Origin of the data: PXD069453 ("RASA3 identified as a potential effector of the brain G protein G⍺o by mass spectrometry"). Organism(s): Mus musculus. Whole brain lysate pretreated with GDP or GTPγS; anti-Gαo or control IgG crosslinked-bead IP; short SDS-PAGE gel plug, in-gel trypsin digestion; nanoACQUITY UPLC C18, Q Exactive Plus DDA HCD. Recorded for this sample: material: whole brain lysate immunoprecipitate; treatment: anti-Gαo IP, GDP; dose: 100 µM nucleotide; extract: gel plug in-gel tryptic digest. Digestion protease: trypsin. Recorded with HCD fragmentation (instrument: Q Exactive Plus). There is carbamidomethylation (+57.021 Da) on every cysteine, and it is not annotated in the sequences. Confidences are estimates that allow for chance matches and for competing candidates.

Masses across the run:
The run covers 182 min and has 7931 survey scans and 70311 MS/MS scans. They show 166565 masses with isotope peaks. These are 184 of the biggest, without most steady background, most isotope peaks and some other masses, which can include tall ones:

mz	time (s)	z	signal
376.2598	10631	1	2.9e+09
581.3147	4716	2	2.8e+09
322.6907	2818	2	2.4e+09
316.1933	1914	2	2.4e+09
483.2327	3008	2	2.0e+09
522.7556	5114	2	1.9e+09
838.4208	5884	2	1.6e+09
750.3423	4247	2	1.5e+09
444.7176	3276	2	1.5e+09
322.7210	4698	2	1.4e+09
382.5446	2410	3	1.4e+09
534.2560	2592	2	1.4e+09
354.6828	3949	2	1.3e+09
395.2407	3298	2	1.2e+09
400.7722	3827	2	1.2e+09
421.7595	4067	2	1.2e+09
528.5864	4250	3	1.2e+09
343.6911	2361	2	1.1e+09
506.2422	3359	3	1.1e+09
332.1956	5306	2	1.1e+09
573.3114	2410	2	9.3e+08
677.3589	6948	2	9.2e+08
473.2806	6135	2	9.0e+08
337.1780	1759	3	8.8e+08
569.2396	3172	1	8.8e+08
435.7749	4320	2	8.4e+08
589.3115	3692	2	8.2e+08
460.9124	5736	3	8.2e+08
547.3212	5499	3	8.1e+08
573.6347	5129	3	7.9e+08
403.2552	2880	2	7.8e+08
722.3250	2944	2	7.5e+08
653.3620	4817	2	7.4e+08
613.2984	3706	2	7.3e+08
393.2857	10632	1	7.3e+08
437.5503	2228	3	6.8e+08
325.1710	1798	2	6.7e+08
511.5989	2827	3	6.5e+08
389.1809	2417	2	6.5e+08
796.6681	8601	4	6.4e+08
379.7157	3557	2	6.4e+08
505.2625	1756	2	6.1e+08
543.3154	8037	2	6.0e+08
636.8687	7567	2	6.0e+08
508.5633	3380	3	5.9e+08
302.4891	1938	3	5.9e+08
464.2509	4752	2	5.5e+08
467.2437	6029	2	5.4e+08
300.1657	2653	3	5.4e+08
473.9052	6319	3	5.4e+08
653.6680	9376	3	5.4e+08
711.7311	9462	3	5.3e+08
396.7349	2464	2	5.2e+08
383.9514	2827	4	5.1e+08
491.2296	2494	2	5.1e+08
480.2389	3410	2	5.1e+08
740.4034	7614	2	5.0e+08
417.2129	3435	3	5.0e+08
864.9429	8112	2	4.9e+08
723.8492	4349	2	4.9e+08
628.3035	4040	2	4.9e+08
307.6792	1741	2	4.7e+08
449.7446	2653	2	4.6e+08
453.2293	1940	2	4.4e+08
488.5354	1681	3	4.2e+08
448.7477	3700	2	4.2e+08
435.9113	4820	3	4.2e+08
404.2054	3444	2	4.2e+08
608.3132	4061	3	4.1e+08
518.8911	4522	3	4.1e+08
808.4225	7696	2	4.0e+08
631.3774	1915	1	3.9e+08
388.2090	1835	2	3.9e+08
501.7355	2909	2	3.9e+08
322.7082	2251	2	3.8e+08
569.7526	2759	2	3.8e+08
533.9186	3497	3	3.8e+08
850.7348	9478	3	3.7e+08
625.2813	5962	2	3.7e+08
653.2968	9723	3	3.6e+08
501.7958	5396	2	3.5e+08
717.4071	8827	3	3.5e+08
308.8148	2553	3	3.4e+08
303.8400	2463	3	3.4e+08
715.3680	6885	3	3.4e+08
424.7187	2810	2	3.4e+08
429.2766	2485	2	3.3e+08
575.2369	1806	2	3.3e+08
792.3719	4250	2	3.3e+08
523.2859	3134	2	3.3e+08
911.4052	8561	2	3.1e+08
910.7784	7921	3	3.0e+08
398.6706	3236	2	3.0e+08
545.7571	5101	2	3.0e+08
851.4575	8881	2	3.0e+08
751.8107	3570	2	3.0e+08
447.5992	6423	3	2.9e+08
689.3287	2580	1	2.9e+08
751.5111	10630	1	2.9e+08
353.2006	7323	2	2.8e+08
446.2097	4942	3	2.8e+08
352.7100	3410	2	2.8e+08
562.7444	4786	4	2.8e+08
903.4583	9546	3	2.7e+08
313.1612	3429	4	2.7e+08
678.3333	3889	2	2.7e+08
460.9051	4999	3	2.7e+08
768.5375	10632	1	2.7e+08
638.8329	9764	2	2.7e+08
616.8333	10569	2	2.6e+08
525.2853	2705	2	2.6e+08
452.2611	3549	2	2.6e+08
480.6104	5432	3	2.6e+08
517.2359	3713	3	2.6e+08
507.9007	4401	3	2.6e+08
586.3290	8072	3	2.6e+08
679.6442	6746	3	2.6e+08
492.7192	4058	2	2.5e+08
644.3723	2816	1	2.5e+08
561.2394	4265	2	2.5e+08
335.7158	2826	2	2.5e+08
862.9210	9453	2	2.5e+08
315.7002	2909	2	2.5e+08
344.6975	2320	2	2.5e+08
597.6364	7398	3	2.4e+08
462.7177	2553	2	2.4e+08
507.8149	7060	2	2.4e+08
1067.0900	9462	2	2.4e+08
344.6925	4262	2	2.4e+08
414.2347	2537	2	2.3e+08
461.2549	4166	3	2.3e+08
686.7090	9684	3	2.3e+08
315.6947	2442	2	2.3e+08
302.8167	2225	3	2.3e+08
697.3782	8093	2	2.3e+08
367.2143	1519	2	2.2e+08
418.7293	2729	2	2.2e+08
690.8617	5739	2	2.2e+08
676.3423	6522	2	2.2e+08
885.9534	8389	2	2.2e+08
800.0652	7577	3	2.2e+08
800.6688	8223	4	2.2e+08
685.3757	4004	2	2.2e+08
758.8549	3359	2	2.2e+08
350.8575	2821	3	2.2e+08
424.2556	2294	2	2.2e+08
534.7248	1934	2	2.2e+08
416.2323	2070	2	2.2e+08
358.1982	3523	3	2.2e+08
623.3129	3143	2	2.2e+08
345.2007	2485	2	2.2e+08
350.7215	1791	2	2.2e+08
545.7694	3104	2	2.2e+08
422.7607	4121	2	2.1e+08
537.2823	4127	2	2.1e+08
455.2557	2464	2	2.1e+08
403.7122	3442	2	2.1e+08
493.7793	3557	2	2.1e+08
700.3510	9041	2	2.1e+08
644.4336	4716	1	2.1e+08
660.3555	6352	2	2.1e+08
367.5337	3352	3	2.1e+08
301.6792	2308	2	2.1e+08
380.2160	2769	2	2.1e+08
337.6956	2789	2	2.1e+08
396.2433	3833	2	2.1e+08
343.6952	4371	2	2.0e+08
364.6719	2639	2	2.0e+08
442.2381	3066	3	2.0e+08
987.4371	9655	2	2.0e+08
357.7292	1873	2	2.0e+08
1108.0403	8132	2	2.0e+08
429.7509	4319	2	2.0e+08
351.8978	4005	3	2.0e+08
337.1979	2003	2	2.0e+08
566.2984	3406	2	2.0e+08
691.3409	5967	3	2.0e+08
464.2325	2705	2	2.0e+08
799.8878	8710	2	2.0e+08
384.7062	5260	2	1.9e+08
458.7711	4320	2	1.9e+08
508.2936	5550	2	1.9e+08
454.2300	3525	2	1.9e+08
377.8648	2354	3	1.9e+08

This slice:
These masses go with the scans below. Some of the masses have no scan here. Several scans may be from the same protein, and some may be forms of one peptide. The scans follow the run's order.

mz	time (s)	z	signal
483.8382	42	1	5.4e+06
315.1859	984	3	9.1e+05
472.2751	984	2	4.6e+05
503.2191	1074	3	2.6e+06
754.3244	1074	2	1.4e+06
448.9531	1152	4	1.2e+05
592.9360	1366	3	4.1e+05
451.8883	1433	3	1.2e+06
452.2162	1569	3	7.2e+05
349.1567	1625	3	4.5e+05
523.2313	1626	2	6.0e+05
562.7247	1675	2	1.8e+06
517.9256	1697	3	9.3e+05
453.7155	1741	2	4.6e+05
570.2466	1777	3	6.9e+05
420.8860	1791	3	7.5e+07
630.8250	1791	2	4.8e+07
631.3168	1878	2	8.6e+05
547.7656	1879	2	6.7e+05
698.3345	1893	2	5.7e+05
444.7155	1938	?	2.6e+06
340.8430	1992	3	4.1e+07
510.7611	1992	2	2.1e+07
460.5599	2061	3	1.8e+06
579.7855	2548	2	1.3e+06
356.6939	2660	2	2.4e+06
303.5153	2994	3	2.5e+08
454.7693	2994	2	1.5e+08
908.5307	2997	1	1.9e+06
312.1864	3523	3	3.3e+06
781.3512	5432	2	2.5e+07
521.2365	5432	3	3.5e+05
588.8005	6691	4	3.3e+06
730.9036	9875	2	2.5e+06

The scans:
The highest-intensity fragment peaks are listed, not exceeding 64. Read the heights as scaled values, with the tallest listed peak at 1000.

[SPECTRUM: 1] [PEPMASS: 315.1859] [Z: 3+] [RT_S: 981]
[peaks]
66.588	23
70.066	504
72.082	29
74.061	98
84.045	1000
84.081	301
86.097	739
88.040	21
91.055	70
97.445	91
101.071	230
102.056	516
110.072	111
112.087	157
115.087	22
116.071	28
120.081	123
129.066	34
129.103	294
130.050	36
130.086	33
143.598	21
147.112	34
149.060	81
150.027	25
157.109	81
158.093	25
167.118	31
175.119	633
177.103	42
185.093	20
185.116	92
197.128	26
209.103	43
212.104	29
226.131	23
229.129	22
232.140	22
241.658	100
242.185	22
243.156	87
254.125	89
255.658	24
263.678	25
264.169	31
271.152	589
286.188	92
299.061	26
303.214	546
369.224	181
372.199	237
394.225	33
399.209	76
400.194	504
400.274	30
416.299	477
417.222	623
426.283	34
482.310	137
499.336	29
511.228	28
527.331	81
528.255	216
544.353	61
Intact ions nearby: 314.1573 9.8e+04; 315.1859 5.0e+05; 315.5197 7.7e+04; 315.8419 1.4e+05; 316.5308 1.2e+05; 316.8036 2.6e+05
Proposed peptides: {"RNEQLKR": "good"}
Peak labels: 175.119: y1 +R; 303.214: y2 +K; 416.299: y3 +L; 544.353: y4 +Q; 394.225: y6 2+ +NE; 271.152: b2 +RN; 400.194: b3 +E; 528.255: b4 +Q; 157.109: y1-H2O; 158.093: y1-NH3; 286.188: y2-NH3; 143.598: y2-NH3 2+; 527.331: y4-NH3; 264.169: y4-NH3 2+; 254.125: b2-NH3; 511.228: b4-NH3; 243.156: a2; 372.199: a3; 242.185: internal-LK; 84.045: immonium E-H2O; 84.081: immonium K-NH3; 86.097: immonium L/I; 101.071: immonium Q; 102.056: immonium E; 112.087: immonium R-NH3

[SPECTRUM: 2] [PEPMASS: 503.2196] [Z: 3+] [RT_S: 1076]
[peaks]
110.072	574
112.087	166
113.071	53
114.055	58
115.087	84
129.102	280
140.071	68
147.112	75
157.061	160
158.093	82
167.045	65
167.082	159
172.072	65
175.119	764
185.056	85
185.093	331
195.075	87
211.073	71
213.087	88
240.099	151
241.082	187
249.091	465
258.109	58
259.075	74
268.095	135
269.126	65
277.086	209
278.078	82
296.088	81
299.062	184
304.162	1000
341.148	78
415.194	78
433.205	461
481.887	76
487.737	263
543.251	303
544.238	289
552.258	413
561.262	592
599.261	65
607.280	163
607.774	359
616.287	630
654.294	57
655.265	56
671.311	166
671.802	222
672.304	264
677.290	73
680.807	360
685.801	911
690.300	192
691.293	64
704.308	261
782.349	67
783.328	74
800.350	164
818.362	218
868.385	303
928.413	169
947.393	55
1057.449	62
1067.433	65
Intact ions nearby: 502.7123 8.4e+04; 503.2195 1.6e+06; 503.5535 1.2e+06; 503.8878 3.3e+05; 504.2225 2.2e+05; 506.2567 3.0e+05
Proposed peptides: {"M[Oxidation]EQERQEQEER": "firm"}
Peak labels: 175.119: y1 +R; 304.162: y2 +E; 433.205: y3 +E; 561.262: y4 +Q; 487.737: y7 2+ +RQE; 552.258: y8 2+ +E; 616.287: y9 2+ +Q; 680.807: y10 2+ +E; 277.086: b2 +M[Oxidation]E; 947.393: b7; 158.093: y1-NH3; 415.194: y3-H2O; 543.251: y4-H2O; 544.238: y4-NH3; 607.280: y9-H2O 2+; 607.774: y9-NH3 2+; 671.802: y10-H2O 2+; 213.087: b2-CH4SO; 259.075: b2-H2O; 341.148: b3-CH4SO; 249.091: a2; 481.887: p-CH4SO 3+; 240.099: internal-EQ-H2O; 258.109: internal-EQ; 112.087: immonium R-NH3; 672.304: y10-H2O 2+ 13C

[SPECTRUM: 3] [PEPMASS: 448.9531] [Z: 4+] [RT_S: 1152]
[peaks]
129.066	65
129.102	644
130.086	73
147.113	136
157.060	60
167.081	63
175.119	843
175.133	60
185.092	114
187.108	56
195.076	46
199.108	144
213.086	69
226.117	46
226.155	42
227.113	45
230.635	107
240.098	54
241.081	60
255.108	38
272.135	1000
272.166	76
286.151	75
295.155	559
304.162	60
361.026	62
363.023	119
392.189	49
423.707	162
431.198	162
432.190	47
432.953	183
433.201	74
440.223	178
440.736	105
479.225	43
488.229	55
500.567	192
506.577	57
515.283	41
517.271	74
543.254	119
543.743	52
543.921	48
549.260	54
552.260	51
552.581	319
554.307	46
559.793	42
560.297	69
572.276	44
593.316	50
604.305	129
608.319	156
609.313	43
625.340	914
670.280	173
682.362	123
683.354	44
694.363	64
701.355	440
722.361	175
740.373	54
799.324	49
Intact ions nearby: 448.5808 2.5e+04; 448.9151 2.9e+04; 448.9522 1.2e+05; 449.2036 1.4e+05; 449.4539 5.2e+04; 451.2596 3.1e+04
Proposed peptides: {"M[Oxidation]EQERQEQEERER": "firm"}
Peak labels: 175.119: y1 +R; 304.162: y2 +E; 230.635: y3 2+ +R; 295.155: y4 2+ +E; 423.707: y6 2+ +QE; 488.229: y7 2+ +E; 552.260: y8 2+ +Q; 549.260: y12 3+; 286.151: y2-H2O; 572.276: y4-NH3; 479.225: y7-H2O 2+; 543.254: y8-H2O 2+; 543.743: y8-NH3 2+; 213.086: b2-CH4SO; 432.953: p-CH4SO 4+; 433.201: p-CH4SO 4+ 13C

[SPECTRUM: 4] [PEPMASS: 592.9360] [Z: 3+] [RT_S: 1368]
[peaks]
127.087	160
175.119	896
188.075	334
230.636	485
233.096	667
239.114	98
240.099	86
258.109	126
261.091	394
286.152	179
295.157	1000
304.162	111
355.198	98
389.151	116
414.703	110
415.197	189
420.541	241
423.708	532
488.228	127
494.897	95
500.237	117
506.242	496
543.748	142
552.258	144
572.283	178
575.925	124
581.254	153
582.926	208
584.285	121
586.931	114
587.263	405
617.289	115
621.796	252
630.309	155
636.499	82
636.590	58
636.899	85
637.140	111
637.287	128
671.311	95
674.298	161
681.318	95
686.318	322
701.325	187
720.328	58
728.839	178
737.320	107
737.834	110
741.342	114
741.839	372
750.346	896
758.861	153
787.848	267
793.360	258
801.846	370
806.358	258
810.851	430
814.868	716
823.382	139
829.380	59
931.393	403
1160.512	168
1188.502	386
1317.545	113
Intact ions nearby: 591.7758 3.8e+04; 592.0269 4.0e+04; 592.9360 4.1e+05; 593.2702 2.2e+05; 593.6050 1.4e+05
Compared with scan 3, the neutral mass is about 16.00 Da lighter. Shared peaks include scan 3's y1, y2, y3 2+, y4 2+, y6 2+, y7 2+ and y8 2+.
Proposed peptides: {"MEQERQEQEERER": "firm"}
Peak labels: 175.119: y1 +R; 304.162: y2 +E; 230.636: y3 2+ +R; 295.157: y4 2+ +E; 423.708: y6 2+ +QE; 488.228: y7 2+ +E; 552.258: y8 2+ +Q; 630.309: y9 2+ +R; 758.861: y11 2+ +QE; 506.242: y11 3+; 823.382: y12 2+ +E; 261.091: b2 +ME; 389.151: b3 +Q; 674.298: b5 +ER; 931.393: b7 +QE; 1188.502: b9 +QE; 1317.545: b10 +E; 737.320: b11 2+ +R; 801.846: b12 2+ +E; 286.152: y2-H2O; 572.283: y4-NH3; 701.325: y5-NH3; 829.380: y6-NH3; 414.703: y6-H2O 2+; 415.197: y6-NH3 2+; 543.748: y8-NH3 2+; 621.796: y9-NH3 2+; 686.318: y10-NH3 2+; 750.346: y11-NH3 2+; 814.868: y12-NH3 2+; 233.096: a2; 586.931: p-H2O 3+; 587.263: p-NH3 3+; 240.099: internal-EQ-H2O; 258.109: internal-EQ

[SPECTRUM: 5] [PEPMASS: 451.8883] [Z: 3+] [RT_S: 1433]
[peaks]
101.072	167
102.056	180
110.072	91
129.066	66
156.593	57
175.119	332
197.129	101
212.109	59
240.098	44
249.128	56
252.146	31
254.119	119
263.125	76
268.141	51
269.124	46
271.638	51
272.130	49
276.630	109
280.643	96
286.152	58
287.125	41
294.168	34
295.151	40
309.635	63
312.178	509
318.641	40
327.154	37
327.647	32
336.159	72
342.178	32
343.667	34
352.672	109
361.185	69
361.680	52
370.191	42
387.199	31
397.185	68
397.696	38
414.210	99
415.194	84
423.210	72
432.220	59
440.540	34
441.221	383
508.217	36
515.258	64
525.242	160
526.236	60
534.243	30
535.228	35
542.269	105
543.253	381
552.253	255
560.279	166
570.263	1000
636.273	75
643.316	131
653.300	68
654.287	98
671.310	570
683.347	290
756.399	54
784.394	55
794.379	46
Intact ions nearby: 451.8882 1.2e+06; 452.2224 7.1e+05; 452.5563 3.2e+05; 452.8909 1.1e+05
Proposed peptides: {"EREQQIEEHR": "firm"}
Peak labels: 175.119: y1 +R; 312.178: y2 +H; 156.593: y2 2+; 441.221: y3 +E; 570.263: y4 +E; 683.347: y5 +I; 342.178: y5 2+; 286.152: b2 +ER; 415.194: b3 +E; 543.253: b4 +Q; 272.130: b4 2+; 671.310: b5 +Q; 336.159: b5 2+; 784.394: b6 +I; 294.168: y2-H2O; 295.151: y2-NH3; 423.210: y3-H2O; 212.109: y3-H2O 2+; 552.253: y4-H2O; 276.630: y4-H2O 2+; 794.379: y6-NH3; 397.696: y6-NH3 2+; 268.141: b2-H2O; 269.124: b2-NH3; 397.185: b3-H2O; 525.242: b4-H2O; 263.125: b4-H2O 2+; 653.300: b5-H2O; 654.287: b5-NH3; 327.154: b5-H2O 2+; 327.647: b5-NH3 2+; 102.056: a1; 387.199: a3; 515.258: a4; 643.316: a5; 756.399: a6; 414.210: internal-REQ; 542.269: internal-REQQ; 101.072: immonium Q; 110.072: immonium H

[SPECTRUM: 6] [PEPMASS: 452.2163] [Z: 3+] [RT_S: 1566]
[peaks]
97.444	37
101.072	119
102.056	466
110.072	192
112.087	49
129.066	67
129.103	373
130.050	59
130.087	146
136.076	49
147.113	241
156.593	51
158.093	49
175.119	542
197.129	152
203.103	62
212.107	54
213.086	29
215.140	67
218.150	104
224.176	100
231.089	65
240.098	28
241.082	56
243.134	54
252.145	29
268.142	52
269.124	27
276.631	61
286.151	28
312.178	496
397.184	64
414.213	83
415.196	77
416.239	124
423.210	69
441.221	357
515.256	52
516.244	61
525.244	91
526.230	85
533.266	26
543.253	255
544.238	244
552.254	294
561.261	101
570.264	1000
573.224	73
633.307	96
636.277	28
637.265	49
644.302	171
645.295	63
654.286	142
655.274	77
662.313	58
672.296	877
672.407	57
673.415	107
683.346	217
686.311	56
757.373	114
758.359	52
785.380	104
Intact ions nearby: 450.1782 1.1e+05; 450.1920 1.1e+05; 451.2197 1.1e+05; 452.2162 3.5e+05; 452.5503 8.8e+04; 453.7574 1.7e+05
Relative to scan 5, the neutral mass is about 0.98 Da heavier. The peaks in common include that scan's b3, b4, y1, y2, y2 2+, y3, y4 and y5. Shifted by that mass: that scan's b5 to 672.296, b6 to 785.380.
Proposed peptides: {"EREQQ[Deamidated]IEEHR": "fair", "EREQ[Deamidated]QIEEHR": "speculative"}
Peak labels for the first candidate: 175.119: y1 +R; 312.178: y2 +H; 156.593: y2 2+; 441.221: y3 +E; 570.264: y4 +E; 683.346: y5 +I; 286.151: b2 +ER; 415.196: b3 +E; 543.253: b4 +Q; 672.296: b5 +Q[Deamidated]; 785.380: b6 +I; 158.093: y1-NH3; 423.210: y3-H2O; 212.107: y3-H2O 2+; 552.254: y4-H2O; 276.631: y4-H2O 2+; 268.142: b2-H2O; 269.124: b2-NH3; 397.184: b3-H2O; 525.244: b4-H2O; 526.230: b4-NH3; 654.286: b5-H2O; 655.274: b5-NH3; 102.056: a1; 515.256: a4; 644.302: a5; 215.140: internal-Q[Deamidated]I-CO; 243.134: internal-Q[Deamidated]I; 414.213: internal-REQ; 101.072: immonium Q; 110.072: immonium H; 112.087: immonium R-NH3

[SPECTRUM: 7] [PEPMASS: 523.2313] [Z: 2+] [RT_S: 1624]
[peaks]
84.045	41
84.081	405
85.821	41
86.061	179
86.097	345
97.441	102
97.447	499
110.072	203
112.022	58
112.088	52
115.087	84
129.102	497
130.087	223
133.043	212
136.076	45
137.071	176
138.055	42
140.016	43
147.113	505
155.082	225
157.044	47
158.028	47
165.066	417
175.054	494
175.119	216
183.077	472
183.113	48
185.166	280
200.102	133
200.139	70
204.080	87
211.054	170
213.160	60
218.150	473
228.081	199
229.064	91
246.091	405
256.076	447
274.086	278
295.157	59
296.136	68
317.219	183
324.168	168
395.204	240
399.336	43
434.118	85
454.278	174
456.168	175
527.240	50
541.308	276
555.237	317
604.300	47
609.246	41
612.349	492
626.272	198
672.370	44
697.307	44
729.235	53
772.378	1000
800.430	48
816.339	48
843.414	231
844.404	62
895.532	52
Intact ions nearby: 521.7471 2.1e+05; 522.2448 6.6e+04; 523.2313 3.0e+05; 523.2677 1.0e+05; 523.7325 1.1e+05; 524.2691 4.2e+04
Proposed peptides: {"[Acetyl]-CACASHVAK": "good"}
Peak labels: 147.113: y1 +K; 218.150: y2 +A; 317.219: y3 +V; 454.278: y4 +H; 541.308: y5 +S; 612.349: y6 +A; 772.378: y7 +C; 843.414: y8 +A; 274.086: b2 +[Acetyl]-CA; 434.118: b3 +C; 129.102: y1-H2O; 130.087: y1-NH3; 200.139: y2-H2O; 256.076: b2-H2O; 175.054: a1; 246.091: a2; 296.136: internal-ASH; 324.168: internal-SHV; 395.204: internal-ASHV; 456.168: internal-CASH; 84.081: immonium K-NH3; 110.072: immonium H; 133.043: immonium C(cam)

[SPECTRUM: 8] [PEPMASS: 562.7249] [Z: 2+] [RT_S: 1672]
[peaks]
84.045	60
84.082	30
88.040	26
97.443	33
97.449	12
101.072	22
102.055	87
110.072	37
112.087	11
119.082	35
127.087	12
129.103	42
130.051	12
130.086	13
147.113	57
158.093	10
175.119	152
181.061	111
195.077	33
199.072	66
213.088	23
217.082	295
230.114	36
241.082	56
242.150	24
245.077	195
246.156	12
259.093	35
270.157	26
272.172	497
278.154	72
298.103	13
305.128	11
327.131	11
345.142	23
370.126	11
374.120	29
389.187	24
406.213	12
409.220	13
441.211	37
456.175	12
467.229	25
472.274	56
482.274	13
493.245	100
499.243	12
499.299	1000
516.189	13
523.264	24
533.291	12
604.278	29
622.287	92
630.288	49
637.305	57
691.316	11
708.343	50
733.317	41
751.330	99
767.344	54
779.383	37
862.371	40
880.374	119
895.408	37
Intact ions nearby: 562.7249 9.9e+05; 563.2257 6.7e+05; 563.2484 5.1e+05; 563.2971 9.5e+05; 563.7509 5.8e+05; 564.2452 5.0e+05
Proposed peptides: {"DEEEESQMK": "firm"}
Peak labels: 147.113: y1 +K; 278.154: y2 +M; 406.213: y3 +Q; 493.245: y4 +S; 622.287: y5 +E; 751.330: y6 +E; 880.374: y7 +E; 245.077: b2 +DE; 374.120: b3 +E; 129.103: y1-H2O; 130.086: y1-NH3; 389.187: y3-NH3; 604.278: y5-H2O; 733.317: y6-H2O; 862.371: y7-H2O; 88.040: a1; 217.082: a2; 327.131: internal-ESQ-H2O; 345.142: internal-ESQ; 84.045: immonium E-H2O; 84.082: immonium K-NH3; 101.072: immonium Q; 102.055: immonium E

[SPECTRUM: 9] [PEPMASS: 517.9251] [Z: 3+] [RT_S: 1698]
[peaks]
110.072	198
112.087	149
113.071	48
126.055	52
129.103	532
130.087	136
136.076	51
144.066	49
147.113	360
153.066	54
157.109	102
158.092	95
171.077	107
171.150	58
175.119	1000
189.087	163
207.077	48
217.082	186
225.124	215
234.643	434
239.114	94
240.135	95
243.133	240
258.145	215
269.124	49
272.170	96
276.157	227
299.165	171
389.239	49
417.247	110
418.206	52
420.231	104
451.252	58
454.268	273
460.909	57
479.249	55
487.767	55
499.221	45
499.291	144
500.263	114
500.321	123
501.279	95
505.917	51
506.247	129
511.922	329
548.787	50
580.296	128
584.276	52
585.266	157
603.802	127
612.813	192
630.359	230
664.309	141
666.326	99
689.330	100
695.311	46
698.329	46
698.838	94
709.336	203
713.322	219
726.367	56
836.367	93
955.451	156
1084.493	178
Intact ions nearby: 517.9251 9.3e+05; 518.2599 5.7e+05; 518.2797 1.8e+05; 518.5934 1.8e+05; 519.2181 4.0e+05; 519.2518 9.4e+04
Proposed peptides: {"[Acetyl]-EREQQIEEHRR": "tentative"}
Peak labels: 175.119: y1 +R; 234.643: y3 2+ +HR; 299.165: y4 2+ +E; 726.367: y5 +E; 420.231: y6 2+ +I; 612.813: y9 2+ +EQQ; 460.909: y10 3+ +R; 585.266: b4; 713.322: b5 +Q; 955.451: b7 +IE; 1084.493: b8 +E; 689.330: b10 2+ +HR; 157.109: y1-H2O; 158.092: y1-NH3; 451.252: y3-NH3; 580.296: y4-NH3; 709.336: y5-NH3; 603.802: y9-H2O 2+; 695.311: b5-H2O; 144.066: a1; 511.922: p-H2O 3+; 225.124: internal-IE-H2O; 243.133: internal-IE; 110.072: immonium H; 112.087: immonium R-NH3

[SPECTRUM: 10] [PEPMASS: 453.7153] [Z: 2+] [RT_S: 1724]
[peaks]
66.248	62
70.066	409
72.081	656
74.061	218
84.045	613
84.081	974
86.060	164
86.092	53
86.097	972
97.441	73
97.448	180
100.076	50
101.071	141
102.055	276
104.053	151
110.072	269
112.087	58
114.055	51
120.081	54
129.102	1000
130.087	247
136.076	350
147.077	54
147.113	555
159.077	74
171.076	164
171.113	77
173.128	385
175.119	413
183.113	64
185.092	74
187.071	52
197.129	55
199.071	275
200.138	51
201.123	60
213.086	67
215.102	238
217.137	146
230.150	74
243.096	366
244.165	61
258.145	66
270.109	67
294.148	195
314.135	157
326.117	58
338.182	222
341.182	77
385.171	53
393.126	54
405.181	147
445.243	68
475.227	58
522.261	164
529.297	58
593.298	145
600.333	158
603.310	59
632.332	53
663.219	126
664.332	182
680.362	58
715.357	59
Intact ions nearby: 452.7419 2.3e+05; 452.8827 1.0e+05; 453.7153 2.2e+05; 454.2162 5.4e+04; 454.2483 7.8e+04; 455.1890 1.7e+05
Proposed peptides: {"[Delta:H(2)C(2)]-TDAAVEM[Oxidation]K": "good"}
Peak labels: 147.113: y1 +K; 294.148: y2 +M[Oxidation]; 522.261: y4 +VE; 593.298: y5 +A; 664.332: y6 +A; 243.096: b2 +[Delta:H(2)C(2)]-TD; 314.135: b3 +A; 385.171: b4 +A; 129.102: y1-H2O; 130.087: y1-NH3; 230.150: y2-CH4SO; 405.181: y3-H2O; 529.297: y5-CH4SO; 600.333: y6-CH4SO; 715.357: y7-CH4SO; 100.076: a1; 215.102: a2; 72.081: immonium V; 74.061: immonium T; 84.045: immonium E-H2O; 84.081: immonium K-NH3; 102.055: immonium E; 104.053: immonium M

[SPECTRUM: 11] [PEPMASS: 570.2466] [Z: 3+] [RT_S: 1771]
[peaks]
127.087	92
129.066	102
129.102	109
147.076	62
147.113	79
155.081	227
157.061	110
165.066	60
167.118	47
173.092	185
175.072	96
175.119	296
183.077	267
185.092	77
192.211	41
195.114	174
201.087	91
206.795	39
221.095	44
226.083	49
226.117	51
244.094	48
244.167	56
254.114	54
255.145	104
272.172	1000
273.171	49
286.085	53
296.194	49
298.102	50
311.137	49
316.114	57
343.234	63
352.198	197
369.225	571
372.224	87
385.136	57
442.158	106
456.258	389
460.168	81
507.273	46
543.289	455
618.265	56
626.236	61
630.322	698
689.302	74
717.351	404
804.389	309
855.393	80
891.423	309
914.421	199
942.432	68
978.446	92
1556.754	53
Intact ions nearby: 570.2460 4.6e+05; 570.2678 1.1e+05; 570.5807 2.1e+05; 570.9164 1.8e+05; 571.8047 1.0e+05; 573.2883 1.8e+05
Proposed peptides: {"[Acetyl]-ASDSGPSSSSSSSSSPPR": "good"}
Peak labels: 175.119: y1 +R; 272.172: y2 +P; 369.225: y3 +P; 456.258: y4 +S; 543.289: y5 +S; 630.322: y6 +S; 717.351: y7 +S; 804.389: y8 +S; 891.423: y9 +S; 978.446: y10 +S; 201.087: b2 +[Acetyl]-AS; 316.114: b3 +D; 460.168: b5 +SG; 255.145: y2-NH3; 352.198: y3-NH3; 183.077: b2-H2O; 298.102: b3-H2O; 385.136: b4-H2O; 442.158: b5-H2O; 626.236: b7-H2O; 173.092: a2; 127.087: internal-GP-CO; 147.076: internal-SS-CO; 155.081: internal-GP; 157.061: internal-SS-H2O; 167.118: internal-PP-CO; 175.072: internal-SS; 185.092: internal-PS; 195.114: internal-PP

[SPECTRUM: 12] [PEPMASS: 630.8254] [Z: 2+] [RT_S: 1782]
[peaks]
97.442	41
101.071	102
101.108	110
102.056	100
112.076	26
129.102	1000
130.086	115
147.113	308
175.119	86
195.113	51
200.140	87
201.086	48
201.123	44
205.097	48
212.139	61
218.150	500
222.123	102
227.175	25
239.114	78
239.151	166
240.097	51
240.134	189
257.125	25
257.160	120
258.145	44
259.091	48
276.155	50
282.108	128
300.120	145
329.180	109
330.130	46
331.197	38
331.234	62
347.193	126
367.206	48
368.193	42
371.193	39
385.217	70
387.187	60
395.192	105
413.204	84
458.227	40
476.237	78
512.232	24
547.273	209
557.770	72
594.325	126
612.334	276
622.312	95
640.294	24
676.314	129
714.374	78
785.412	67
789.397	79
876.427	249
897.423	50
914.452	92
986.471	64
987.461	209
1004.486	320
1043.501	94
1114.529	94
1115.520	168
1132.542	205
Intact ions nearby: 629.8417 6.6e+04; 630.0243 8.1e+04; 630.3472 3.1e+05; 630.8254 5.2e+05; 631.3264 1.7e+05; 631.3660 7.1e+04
Proposed peptides: {"KQQSLEAEEAK": "firm"}
Peak labels: 147.113: y1 +K; 218.150: y2 +A; 347.193: y3 +E; 476.237: y4 +E; 547.273: y5 +A; 676.314: y6 +E; 789.397: y7 +L; 876.427: y8 +S; 1004.486: y9 +Q; 1132.542: y10 +Q; 257.160: b2 +KQ; 385.217: b3 +Q; 714.374: b6 +SLE; 785.412: b7 +A; 914.452: b8 +E; 1043.501: b9 +E; 1114.529: b10 +A; 557.770: b10 2+; 129.102: y1-H2O; 130.086: y1-NH3; 200.140: y2-H2O; 201.123: y2-NH3; 329.180: y3-H2O; 458.227: y4-H2O; 986.471: y9-H2O; 987.461: y9-NH3; 1115.520: y10-NH3; 239.151: b2-H2O; 240.134: b2-NH3; 367.206: b3-H2O; 368.193: b3-NH3; 897.423: b8-NH3; 101.108: a1; 622.312: p-NH3 2+; 201.086: internal-EA; 257.125: internal-QQ; 259.091: internal-EE; 330.130: internal-EAE; 101.071: immonium Q; 102.056: immonium E

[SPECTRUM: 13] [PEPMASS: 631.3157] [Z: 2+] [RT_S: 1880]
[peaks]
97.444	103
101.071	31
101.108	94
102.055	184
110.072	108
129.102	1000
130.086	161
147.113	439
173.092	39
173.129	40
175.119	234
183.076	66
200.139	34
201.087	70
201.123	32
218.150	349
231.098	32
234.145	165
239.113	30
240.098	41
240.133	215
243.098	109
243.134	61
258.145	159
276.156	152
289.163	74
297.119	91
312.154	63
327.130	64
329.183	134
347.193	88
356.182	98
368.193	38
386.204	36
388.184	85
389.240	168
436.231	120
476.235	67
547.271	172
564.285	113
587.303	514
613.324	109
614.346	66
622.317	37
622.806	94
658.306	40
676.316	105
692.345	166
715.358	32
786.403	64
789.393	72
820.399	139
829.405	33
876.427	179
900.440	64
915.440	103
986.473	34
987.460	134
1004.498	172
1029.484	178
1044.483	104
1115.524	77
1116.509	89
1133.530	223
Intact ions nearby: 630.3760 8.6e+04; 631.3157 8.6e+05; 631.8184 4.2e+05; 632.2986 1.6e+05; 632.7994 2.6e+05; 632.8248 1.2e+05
Against scan 12, the neutral mass is about 0.98 Da heavier. Shared peaks include that scan's y2, y3, y4, y5, y6, y7, y8 and y9. Moved by the same mass: scan 12's b2 to 258.145, b3 to 386.204, b6 to 715.358, b7 to 786.403, b8 to 915.440.
Proposed peptides: {"KQ[Deamidated]QSLEAEEAK": "firm"}
Peak labels: 147.113: y1 +K; 218.150: y2 +A; 347.193: y3 +E; 476.235: y4 +E; 547.271: y5 +A; 676.316: y6 +E; 789.393: y7 +L; 876.427: y8 +S; 1004.498: y9 +Q; 1133.530: y10 +Q[Deamidated]; 258.145: b2 +KQ[Deamidated]; 386.204: b3 +Q; 715.358: b6 +SLE; 786.403: b7 +A; 915.440: b8 +E; 1044.483: b9 +E; 1115.524: b10 +A; 129.102: y1-H2O; 130.086: y1-NH3; 200.139: y2-H2O; 201.123: y2-NH3; 329.183: y3-H2O; 658.306: y6-H2O; 986.473: y9-H2O; 987.460: y9-NH3; 1116.509: y10-NH3; 240.133: b2-H2O; 368.193: b3-H2O; 101.108: a1; 622.317: p-H2O 2+; 622.806: p-NH3 2+; 173.092: internal-EA-CO; 183.076: internal-EA-H2O; 201.087: internal-EA; 243.134: internal-LE; 101.071: immonium Q; 102.055: immonium E

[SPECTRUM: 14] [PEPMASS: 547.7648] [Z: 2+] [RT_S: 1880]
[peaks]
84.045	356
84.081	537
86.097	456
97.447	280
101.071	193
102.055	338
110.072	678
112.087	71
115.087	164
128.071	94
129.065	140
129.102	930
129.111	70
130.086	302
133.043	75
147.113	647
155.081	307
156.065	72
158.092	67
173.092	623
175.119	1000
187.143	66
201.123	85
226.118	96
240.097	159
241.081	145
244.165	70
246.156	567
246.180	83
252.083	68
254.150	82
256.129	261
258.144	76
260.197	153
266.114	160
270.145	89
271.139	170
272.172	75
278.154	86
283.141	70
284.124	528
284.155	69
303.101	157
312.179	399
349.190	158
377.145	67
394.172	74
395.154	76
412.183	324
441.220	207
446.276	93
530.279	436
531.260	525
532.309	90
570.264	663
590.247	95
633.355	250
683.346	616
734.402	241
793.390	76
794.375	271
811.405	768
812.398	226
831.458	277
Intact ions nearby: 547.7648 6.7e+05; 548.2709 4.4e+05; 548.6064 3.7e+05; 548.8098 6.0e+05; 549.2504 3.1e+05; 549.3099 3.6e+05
Compared with scan 5, this peptide measures about 259.13 Da lighter. Shared peaks include scan 5's y1, y2, y3, y4 and y5. Shifted by that mass: scan 5's b3 to 156.065 (b1 here), b4 to 284.124 (b2 here), b5 to 412.183 (b3 here).
Proposed peptides: {"[Delta:H(2)C(2)]-EQQIEEHR": "fair"}
Peak labels: 175.119: y1 +R; 312.179: y2 +H; 441.220: y3 +E; 570.264: y4 +E; 683.346: y5 +I; 811.405: y6 +Q; 156.065: b1 +[Delta:H(2)C(2)]-E; 284.124: b2 +Q; 412.183: b3 +Q; 158.092: y1-NH3; 793.390: y6-H2O; 794.375: y6-NH3; 266.114: b2-H2O; 394.172: b3-H2O; 395.154: b3-NH3; 128.071: a1; 256.129: a2; 84.045: immonium E-H2O; 86.097: immonium L/I; 101.071: immonium Q; 102.055: immonium E; 110.072: immonium H; 112.087: immonium R-NH3

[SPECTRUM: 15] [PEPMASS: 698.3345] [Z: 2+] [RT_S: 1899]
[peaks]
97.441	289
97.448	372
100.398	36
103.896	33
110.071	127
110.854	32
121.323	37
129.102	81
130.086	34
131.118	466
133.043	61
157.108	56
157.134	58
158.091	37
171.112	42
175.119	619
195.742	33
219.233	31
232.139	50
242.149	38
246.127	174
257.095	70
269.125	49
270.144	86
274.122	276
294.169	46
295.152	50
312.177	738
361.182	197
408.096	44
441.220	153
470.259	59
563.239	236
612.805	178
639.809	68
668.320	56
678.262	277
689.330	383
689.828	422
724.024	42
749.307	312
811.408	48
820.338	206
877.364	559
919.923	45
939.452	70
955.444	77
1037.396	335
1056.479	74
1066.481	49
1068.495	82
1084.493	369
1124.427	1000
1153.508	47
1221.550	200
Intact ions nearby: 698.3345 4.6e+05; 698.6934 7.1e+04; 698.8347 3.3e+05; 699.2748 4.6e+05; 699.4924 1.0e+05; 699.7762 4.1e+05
Proposed peptides: none found

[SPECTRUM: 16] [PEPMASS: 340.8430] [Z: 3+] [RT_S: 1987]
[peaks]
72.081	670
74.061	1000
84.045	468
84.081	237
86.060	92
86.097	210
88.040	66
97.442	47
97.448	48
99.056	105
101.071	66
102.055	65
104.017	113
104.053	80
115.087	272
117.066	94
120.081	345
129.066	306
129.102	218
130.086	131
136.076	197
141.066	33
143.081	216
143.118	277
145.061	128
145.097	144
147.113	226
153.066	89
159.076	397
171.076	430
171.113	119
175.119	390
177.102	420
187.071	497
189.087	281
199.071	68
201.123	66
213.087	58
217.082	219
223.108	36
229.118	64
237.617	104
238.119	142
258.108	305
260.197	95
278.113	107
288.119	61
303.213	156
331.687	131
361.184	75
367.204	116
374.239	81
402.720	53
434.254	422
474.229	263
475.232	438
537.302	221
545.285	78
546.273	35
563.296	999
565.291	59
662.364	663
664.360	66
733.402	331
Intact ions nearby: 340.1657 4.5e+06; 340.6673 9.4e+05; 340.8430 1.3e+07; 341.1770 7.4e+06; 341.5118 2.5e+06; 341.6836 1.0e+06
Proposed peptides: {"TDAAVEMKR": "firm"}
Peak labels: 175.119: y1 +R; 303.213: y2 +K; 434.254: y3 +M; 563.296: y4 +E; 662.364: y5 +V; 331.687: y5 2+; 733.402: y6 +A; 367.204: y6 2+; 402.720: y7 2+ +A; 217.082: b2 +TD; 288.119: b3 +A; 545.285: y4-H2O; 546.273: y4-NH3; 199.071: b2-H2O; 74.061: a1; 189.087: a2; 115.087: internal-AA-CO; 143.081: internal-AA; 143.118: internal-AV-CO; 159.076: internal-DA-CO; 171.113: internal-AV; 187.071: internal-DA; 201.123: internal-VE-CO; 229.118: internal-VE; 258.108: internal-DAA; 72.081: immonium V; 84.045: immonium E-H2O; 84.081: immonium K-NH3; 88.040: immonium D; 102.055: immonium E; 104.053: immonium M

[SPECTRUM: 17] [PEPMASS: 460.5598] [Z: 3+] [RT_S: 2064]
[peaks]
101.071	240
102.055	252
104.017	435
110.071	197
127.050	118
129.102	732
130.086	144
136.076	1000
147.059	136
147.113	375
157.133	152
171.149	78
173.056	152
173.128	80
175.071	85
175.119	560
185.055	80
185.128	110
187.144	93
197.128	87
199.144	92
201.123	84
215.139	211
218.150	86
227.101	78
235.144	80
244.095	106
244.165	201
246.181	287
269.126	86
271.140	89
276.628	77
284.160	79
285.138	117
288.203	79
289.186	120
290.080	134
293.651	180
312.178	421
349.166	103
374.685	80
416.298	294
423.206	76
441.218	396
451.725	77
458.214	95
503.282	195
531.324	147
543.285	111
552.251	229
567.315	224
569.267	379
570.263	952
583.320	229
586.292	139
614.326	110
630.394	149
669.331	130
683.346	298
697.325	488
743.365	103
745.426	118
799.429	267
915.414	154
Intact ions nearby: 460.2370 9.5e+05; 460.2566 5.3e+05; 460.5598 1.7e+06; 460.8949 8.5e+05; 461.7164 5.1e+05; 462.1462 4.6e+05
Proposed peptides: no peptide assigned

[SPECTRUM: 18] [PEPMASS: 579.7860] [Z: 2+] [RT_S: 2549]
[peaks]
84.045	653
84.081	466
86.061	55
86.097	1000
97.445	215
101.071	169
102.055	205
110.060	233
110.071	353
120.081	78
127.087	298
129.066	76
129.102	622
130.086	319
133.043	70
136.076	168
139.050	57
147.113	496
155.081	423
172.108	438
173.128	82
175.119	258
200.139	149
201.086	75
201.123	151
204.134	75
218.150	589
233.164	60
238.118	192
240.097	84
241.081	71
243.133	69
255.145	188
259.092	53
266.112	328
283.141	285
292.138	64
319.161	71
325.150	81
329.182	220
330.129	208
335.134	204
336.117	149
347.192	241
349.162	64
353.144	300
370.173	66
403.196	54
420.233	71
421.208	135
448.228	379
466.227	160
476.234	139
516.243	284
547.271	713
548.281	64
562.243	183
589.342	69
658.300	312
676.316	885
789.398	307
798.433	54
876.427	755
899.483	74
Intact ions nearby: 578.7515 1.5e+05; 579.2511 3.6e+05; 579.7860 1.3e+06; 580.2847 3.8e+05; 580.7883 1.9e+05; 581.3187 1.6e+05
Against scan 12, this peptide measures about 102.08 Da lighter. Recurring here: that scan's y1, y2, y3, y4, y5, y6, y7 and y8. Shifted by that mass: scan 12's b2 to 155.081 (b1 here), b3 to 283.141 (b2 here).
Proposed peptides: {"[Delta:H(2)C(2)]-QQSLEAEEAK": "good"}
Peak labels: 147.113: y1 +K; 218.150: y2 +A; 347.192: y3 +E; 476.234: y4 +E; 547.271: y5 +A; 676.316: y6 +E; 789.398: y7 +L; 876.427: y8 +S; 155.081: b1 +[Delta:H(2)C(2)]-Q; 283.141: b2 +Q; 370.173: b3 +S; 129.102: y1-H2O; 130.086: y1-NH3; 200.139: y2-H2O; 201.123: y2-NH3; 329.182: y3-H2O; 658.300: y6-H2O; 266.112: b2-NH3; 353.144: b3-NH3; 466.227: b4-NH3; 127.087: a1; 255.145: a2; 201.086: internal-EA; 241.081: internal-EE-H2O; 243.133: internal-LE; 259.092: internal-EE; 330.129: internal-EAE; 84.045: immonium E-H2O; 84.081: immonium K-NH3; 86.097: immonium L/I; 101.071: immonium Q; 102.055: immonium E

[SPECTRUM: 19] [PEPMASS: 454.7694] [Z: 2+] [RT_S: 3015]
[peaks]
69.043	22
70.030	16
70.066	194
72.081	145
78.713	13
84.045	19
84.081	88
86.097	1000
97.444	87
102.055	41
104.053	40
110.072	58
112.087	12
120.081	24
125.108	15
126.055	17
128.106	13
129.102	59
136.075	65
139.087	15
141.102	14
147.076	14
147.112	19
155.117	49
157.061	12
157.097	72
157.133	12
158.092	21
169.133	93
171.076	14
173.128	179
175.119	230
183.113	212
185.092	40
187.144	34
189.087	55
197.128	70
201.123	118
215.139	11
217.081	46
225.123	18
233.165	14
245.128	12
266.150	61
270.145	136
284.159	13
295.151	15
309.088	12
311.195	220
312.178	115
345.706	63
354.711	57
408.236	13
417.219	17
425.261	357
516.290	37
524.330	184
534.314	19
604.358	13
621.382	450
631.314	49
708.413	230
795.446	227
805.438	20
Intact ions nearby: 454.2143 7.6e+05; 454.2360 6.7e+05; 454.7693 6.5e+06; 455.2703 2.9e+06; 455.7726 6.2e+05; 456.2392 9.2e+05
Proposed peptides: {"LSSPVLHR": "firm"}
Peak labels: 175.119: y1 +R; 312.178: y2 +H; 425.261: y3 +L; 524.330: y4 +V; 621.382: y5 +P; 311.195: y5 2+; 708.413: y6 +S; 354.711: y6 2+; 795.446: y7 +S; 201.123: b2 +LS; 158.092: y1-NH3; 295.151: y2-NH3; 408.236: y3-NH3; 604.358: y5-NH3; 345.706: y6-H2O 2+; 183.113: b2-H2O; 270.145: b3-H2O; 173.128: a2; 157.097: internal-SP-CO; 169.133: internal-PV-CO; 185.092: internal-SP; 197.128: internal-PV; 266.150: internal-SPV-H2O; 284.159: internal-SPV; 70.066: immonium P; 72.081: immonium V; 86.097: immonium L/I; 110.072: immonium H; 112.087: immonium R-NH3

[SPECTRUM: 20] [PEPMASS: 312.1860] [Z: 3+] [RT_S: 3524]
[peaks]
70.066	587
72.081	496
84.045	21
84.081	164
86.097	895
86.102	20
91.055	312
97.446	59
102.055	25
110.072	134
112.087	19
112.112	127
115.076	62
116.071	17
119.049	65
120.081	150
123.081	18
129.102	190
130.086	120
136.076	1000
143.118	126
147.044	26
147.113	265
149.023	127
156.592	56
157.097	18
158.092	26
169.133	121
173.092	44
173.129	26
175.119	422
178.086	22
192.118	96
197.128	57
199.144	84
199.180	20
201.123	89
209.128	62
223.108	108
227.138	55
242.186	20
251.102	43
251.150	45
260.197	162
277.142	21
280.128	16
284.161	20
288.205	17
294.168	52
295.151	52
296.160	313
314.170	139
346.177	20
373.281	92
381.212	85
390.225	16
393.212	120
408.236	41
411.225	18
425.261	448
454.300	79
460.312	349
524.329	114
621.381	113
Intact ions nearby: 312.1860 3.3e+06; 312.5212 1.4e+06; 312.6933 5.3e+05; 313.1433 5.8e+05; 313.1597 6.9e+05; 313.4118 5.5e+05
Relative to scan 19, the neutral mass is about 26.01 Da heavier. Recurring here: scan 19's y1, y3, y4 and y5. Shifted by that mass: scan 19's b2 to 227.138.
Proposed peptides: {"[Delta:H(2)C(2)]-LSSPVLHR": "good"}
Peak labels: 175.119: y1 +R; 156.592: y2 2+ +H; 425.261: y3 +L; 524.329: y4 +V; 621.381: y5 +P; 227.138: b2 +[Delta:H(2)C(2)]-LS; 314.170: b3 +S; 411.225: b4 +P; 158.092: y1-NH3; 294.168: y2-H2O; 295.151: y2-NH3; 408.236: y3-NH3; 209.128: b2-H2O; 296.160: b3-H2O; 393.212: b4-H2O; 112.112: a1; 199.144: a2; 169.133: internal-PV-CO; 197.128: internal-PV; 251.150: internal-LH; 284.161: internal-SPV; 70.066: immonium P; 72.081: immonium V; 86.097: immonium L/I; 110.072: immonium H; 112.087: immonium R-NH3

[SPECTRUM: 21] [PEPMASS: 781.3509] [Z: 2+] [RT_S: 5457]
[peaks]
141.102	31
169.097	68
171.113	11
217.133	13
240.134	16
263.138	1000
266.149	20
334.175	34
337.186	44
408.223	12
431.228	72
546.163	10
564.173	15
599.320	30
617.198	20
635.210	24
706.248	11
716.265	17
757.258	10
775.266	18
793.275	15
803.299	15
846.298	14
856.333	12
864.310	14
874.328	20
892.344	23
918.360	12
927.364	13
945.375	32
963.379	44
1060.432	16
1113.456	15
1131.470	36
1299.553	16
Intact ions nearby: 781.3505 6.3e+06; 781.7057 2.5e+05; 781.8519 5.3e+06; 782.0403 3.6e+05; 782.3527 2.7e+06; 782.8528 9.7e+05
Proposed peptides: {"VASASGGSCDAPAPAPF": "good"}
Peak labels: 263.138: y2 +PF; 334.175: y3 +A; 431.228: y4 +P; 599.320: y6 +PA; 171.113: b2 +VA; 892.344: b10; 963.379: b11 +A; 1060.432: b12 +P; 1131.470: b13 +A; 1299.553: b15 +PA; 240.134: b3-H2O; 874.328: b10-H2O; 945.375: b11-H2O; 1113.456: b13-H2O; 141.102: internal-AP-CO; 169.097: internal-AP; 266.149: internal-PAP; 337.186: internal-APAP

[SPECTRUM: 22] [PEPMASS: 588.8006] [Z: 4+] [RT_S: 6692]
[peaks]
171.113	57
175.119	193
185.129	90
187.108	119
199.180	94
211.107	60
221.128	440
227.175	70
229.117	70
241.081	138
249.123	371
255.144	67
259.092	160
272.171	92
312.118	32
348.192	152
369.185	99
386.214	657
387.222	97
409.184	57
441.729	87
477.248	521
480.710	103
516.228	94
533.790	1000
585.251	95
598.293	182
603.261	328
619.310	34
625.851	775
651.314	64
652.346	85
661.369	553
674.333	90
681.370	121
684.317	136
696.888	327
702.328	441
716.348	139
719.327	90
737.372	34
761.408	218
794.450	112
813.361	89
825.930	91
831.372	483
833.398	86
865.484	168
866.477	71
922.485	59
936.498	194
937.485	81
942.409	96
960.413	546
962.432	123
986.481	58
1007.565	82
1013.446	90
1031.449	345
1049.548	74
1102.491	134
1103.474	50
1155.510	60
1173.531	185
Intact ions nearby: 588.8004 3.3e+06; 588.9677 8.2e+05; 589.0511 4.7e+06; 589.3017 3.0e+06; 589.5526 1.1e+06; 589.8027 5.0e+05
Proposed peptides: {"[Acetyl]-KSESEVEEAAAIIAQRPDNPR": "fair"}
Peak labels: 175.119: y1 +R; 272.171: y2 +P; 386.214: y3 +N; 598.293: y5 +PD; 441.729: y7 2+ +QR; 477.248: y8 2+ +A; 533.790: y9 2+ +I; 625.851: y11 2+ +AI; 661.369: y12 2+ +A; 696.888: y13 2+ +A; 761.408: y14 2+ +E; 825.930: y15 2+ +E; 171.113: b1 +[Acetyl]-K; 603.261: b5; 702.328: b6 +V; 831.372: b7 +E; 960.413: b8 +E; 480.710: b8 2+; 1031.449: b9 +A; 516.228: b9 2+; 1102.491: b10 +A; 1173.531: b11 +A; 255.144: y2-NH3; 369.185: y3-NH3; 737.372: y6-NH3; 1049.548: y9-NH3; 585.251: b5-H2O; 684.317: b6-H2O; 813.361: b7-H2O; 942.409: b8-H2O; 1013.446: b9-H2O; 1155.510: b11-H2O; 674.333: a6; 185.129: internal-AI; 199.180: internal-II-CO; 211.107: internal-EV-H2O; 227.175: internal-II; 229.117: internal-EV; 241.081: internal-EE-H2O; 259.092: internal-EE

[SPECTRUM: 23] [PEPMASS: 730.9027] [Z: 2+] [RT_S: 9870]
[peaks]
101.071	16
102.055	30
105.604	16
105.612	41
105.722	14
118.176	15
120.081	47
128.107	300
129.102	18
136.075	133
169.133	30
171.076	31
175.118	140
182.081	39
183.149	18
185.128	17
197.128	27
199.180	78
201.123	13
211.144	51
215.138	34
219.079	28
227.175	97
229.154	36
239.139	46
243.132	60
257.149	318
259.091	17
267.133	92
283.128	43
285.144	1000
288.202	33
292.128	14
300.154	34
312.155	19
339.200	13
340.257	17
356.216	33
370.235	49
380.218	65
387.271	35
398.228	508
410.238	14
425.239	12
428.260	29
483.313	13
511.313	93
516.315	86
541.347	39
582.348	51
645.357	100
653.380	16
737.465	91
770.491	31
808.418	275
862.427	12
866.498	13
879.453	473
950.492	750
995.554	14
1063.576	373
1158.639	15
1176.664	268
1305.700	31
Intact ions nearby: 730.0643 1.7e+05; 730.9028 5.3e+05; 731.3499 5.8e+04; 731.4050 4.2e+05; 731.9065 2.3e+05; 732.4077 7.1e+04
Proposed peptides: {"[Acetyl]-LELLAAYEEVIR": "fair"}
Peak labels: 175.118: y1 +R; 288.202: y2 +I; 387.271: y3 +V; 516.315: y4 +E; 645.357: y5 +E; 808.418: y6 +Y; 879.453: y7 +A; 950.492: y8 +A; 1063.576: y9 +L; 1176.664: y10 +L; 1305.700: y11 +E; 285.144: b2 +[Acetyl]-LE; 398.228: b3 +L; 511.313: b4 +L; 582.348: b5 +A; 653.380: b6 +A; 862.427: y7-NH3; 1158.639: y10-H2O; 267.133: b2-H2O; 380.218: b3-H2O; 128.107: a1; 257.149: a2; 370.235: a3; 483.313: a4; 185.128: internal-LA; 199.180: internal-LL-CO; 215.138: internal-EL-CO; 227.175: internal-LL; 243.132: internal-EL; 259.091: internal-EE; 356.216: internal-ELL; 102.055: immonium E; 136.075: immonium Y

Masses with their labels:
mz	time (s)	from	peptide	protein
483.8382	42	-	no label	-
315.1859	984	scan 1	RNEQLKR	Ppp1r12a
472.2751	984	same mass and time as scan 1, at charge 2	RNEQLKR	Ppp1r12a
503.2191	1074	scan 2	M[Oxidation]EQERQEQEER	Dbn1
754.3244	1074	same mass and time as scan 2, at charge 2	M[Oxidation]EQERQEQEER	Dbn1
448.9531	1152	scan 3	M[Oxidation]EQERQEQEERER	Dbn1
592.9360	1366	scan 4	MEQERQEQEERER	Dbn1
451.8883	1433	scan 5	EREQQIEEHR	Dbn1
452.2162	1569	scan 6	EREQQ[Deamidated]IEEHR (site uncertain)	Dbn1
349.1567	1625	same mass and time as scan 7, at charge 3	[Acetyl]-CACASHVAK	Dbn1
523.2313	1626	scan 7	[Acetyl]-CACASHVAK	Dbn1
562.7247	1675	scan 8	DEEEESQMK	Dbn1
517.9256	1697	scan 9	[Acetyl]-EREQQIEEHRR (uncertain)	Dbn1, if the peptide is right
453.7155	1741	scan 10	[Delta:H(2)C(2)]-TDAAVEM[Oxidation]K	Dbn1
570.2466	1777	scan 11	[Acetyl]-ASDSGPSSSSSSSSSPPR	Dbn1
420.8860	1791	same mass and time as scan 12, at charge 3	KQQSLEAEEAK	Dbn1
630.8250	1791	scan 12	KQQSLEAEEAK	Dbn1
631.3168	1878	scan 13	KQ[Deamidated]QSLEAEEAK	Dbn1
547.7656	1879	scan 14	[Delta:H(2)C(2)]-EQQIEEHR (uncertain)	Dbn1, if the peptide is right
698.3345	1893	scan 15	no label	-
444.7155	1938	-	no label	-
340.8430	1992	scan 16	TDAAVEMKR	Dbn1
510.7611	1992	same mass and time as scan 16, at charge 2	TDAAVEMKR	Dbn1
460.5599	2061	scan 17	no label	-
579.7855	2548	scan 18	[Delta:H(2)C(2)]-QQSLEAEEAK	Dbn1
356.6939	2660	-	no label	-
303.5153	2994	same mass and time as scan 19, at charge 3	LSSPVLHR	Dbn1
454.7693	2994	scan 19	LSSPVLHR	Dbn1
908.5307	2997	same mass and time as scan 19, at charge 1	LSSPVLHR	Dbn1
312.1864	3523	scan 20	[Delta:H(2)C(2)]-LSSPVLHR	Dbn1
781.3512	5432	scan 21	VASASGGSCDAPAPAPF	Dbn1
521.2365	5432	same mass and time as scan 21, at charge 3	VASASGGSCDAPAPAPF	Dbn1
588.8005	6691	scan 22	[Acetyl]-KSESEVEEAAAIIAQRPDNPR (uncertain)	Dbn1, if the peptide is right
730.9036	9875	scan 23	[Acetyl]-LELLAAYEEVIR (uncertain)	Dbn1, if the peptide is right

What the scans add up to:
- Scans 2, 3, 4, 5, 6, 7, 8, 10, 11, 12, 13, 16, 18, 19, 20 and 21: 12 peptides of Drebrin (Dbn1, Q9QXS6). These scans cover residues 96-104, 140-147, 166-174, 211-223, 227-236, 238-248, 262-270, 300-316 and 330-347 of its 706 residues. Scans 9, 14, 22 and 23 may belong here too.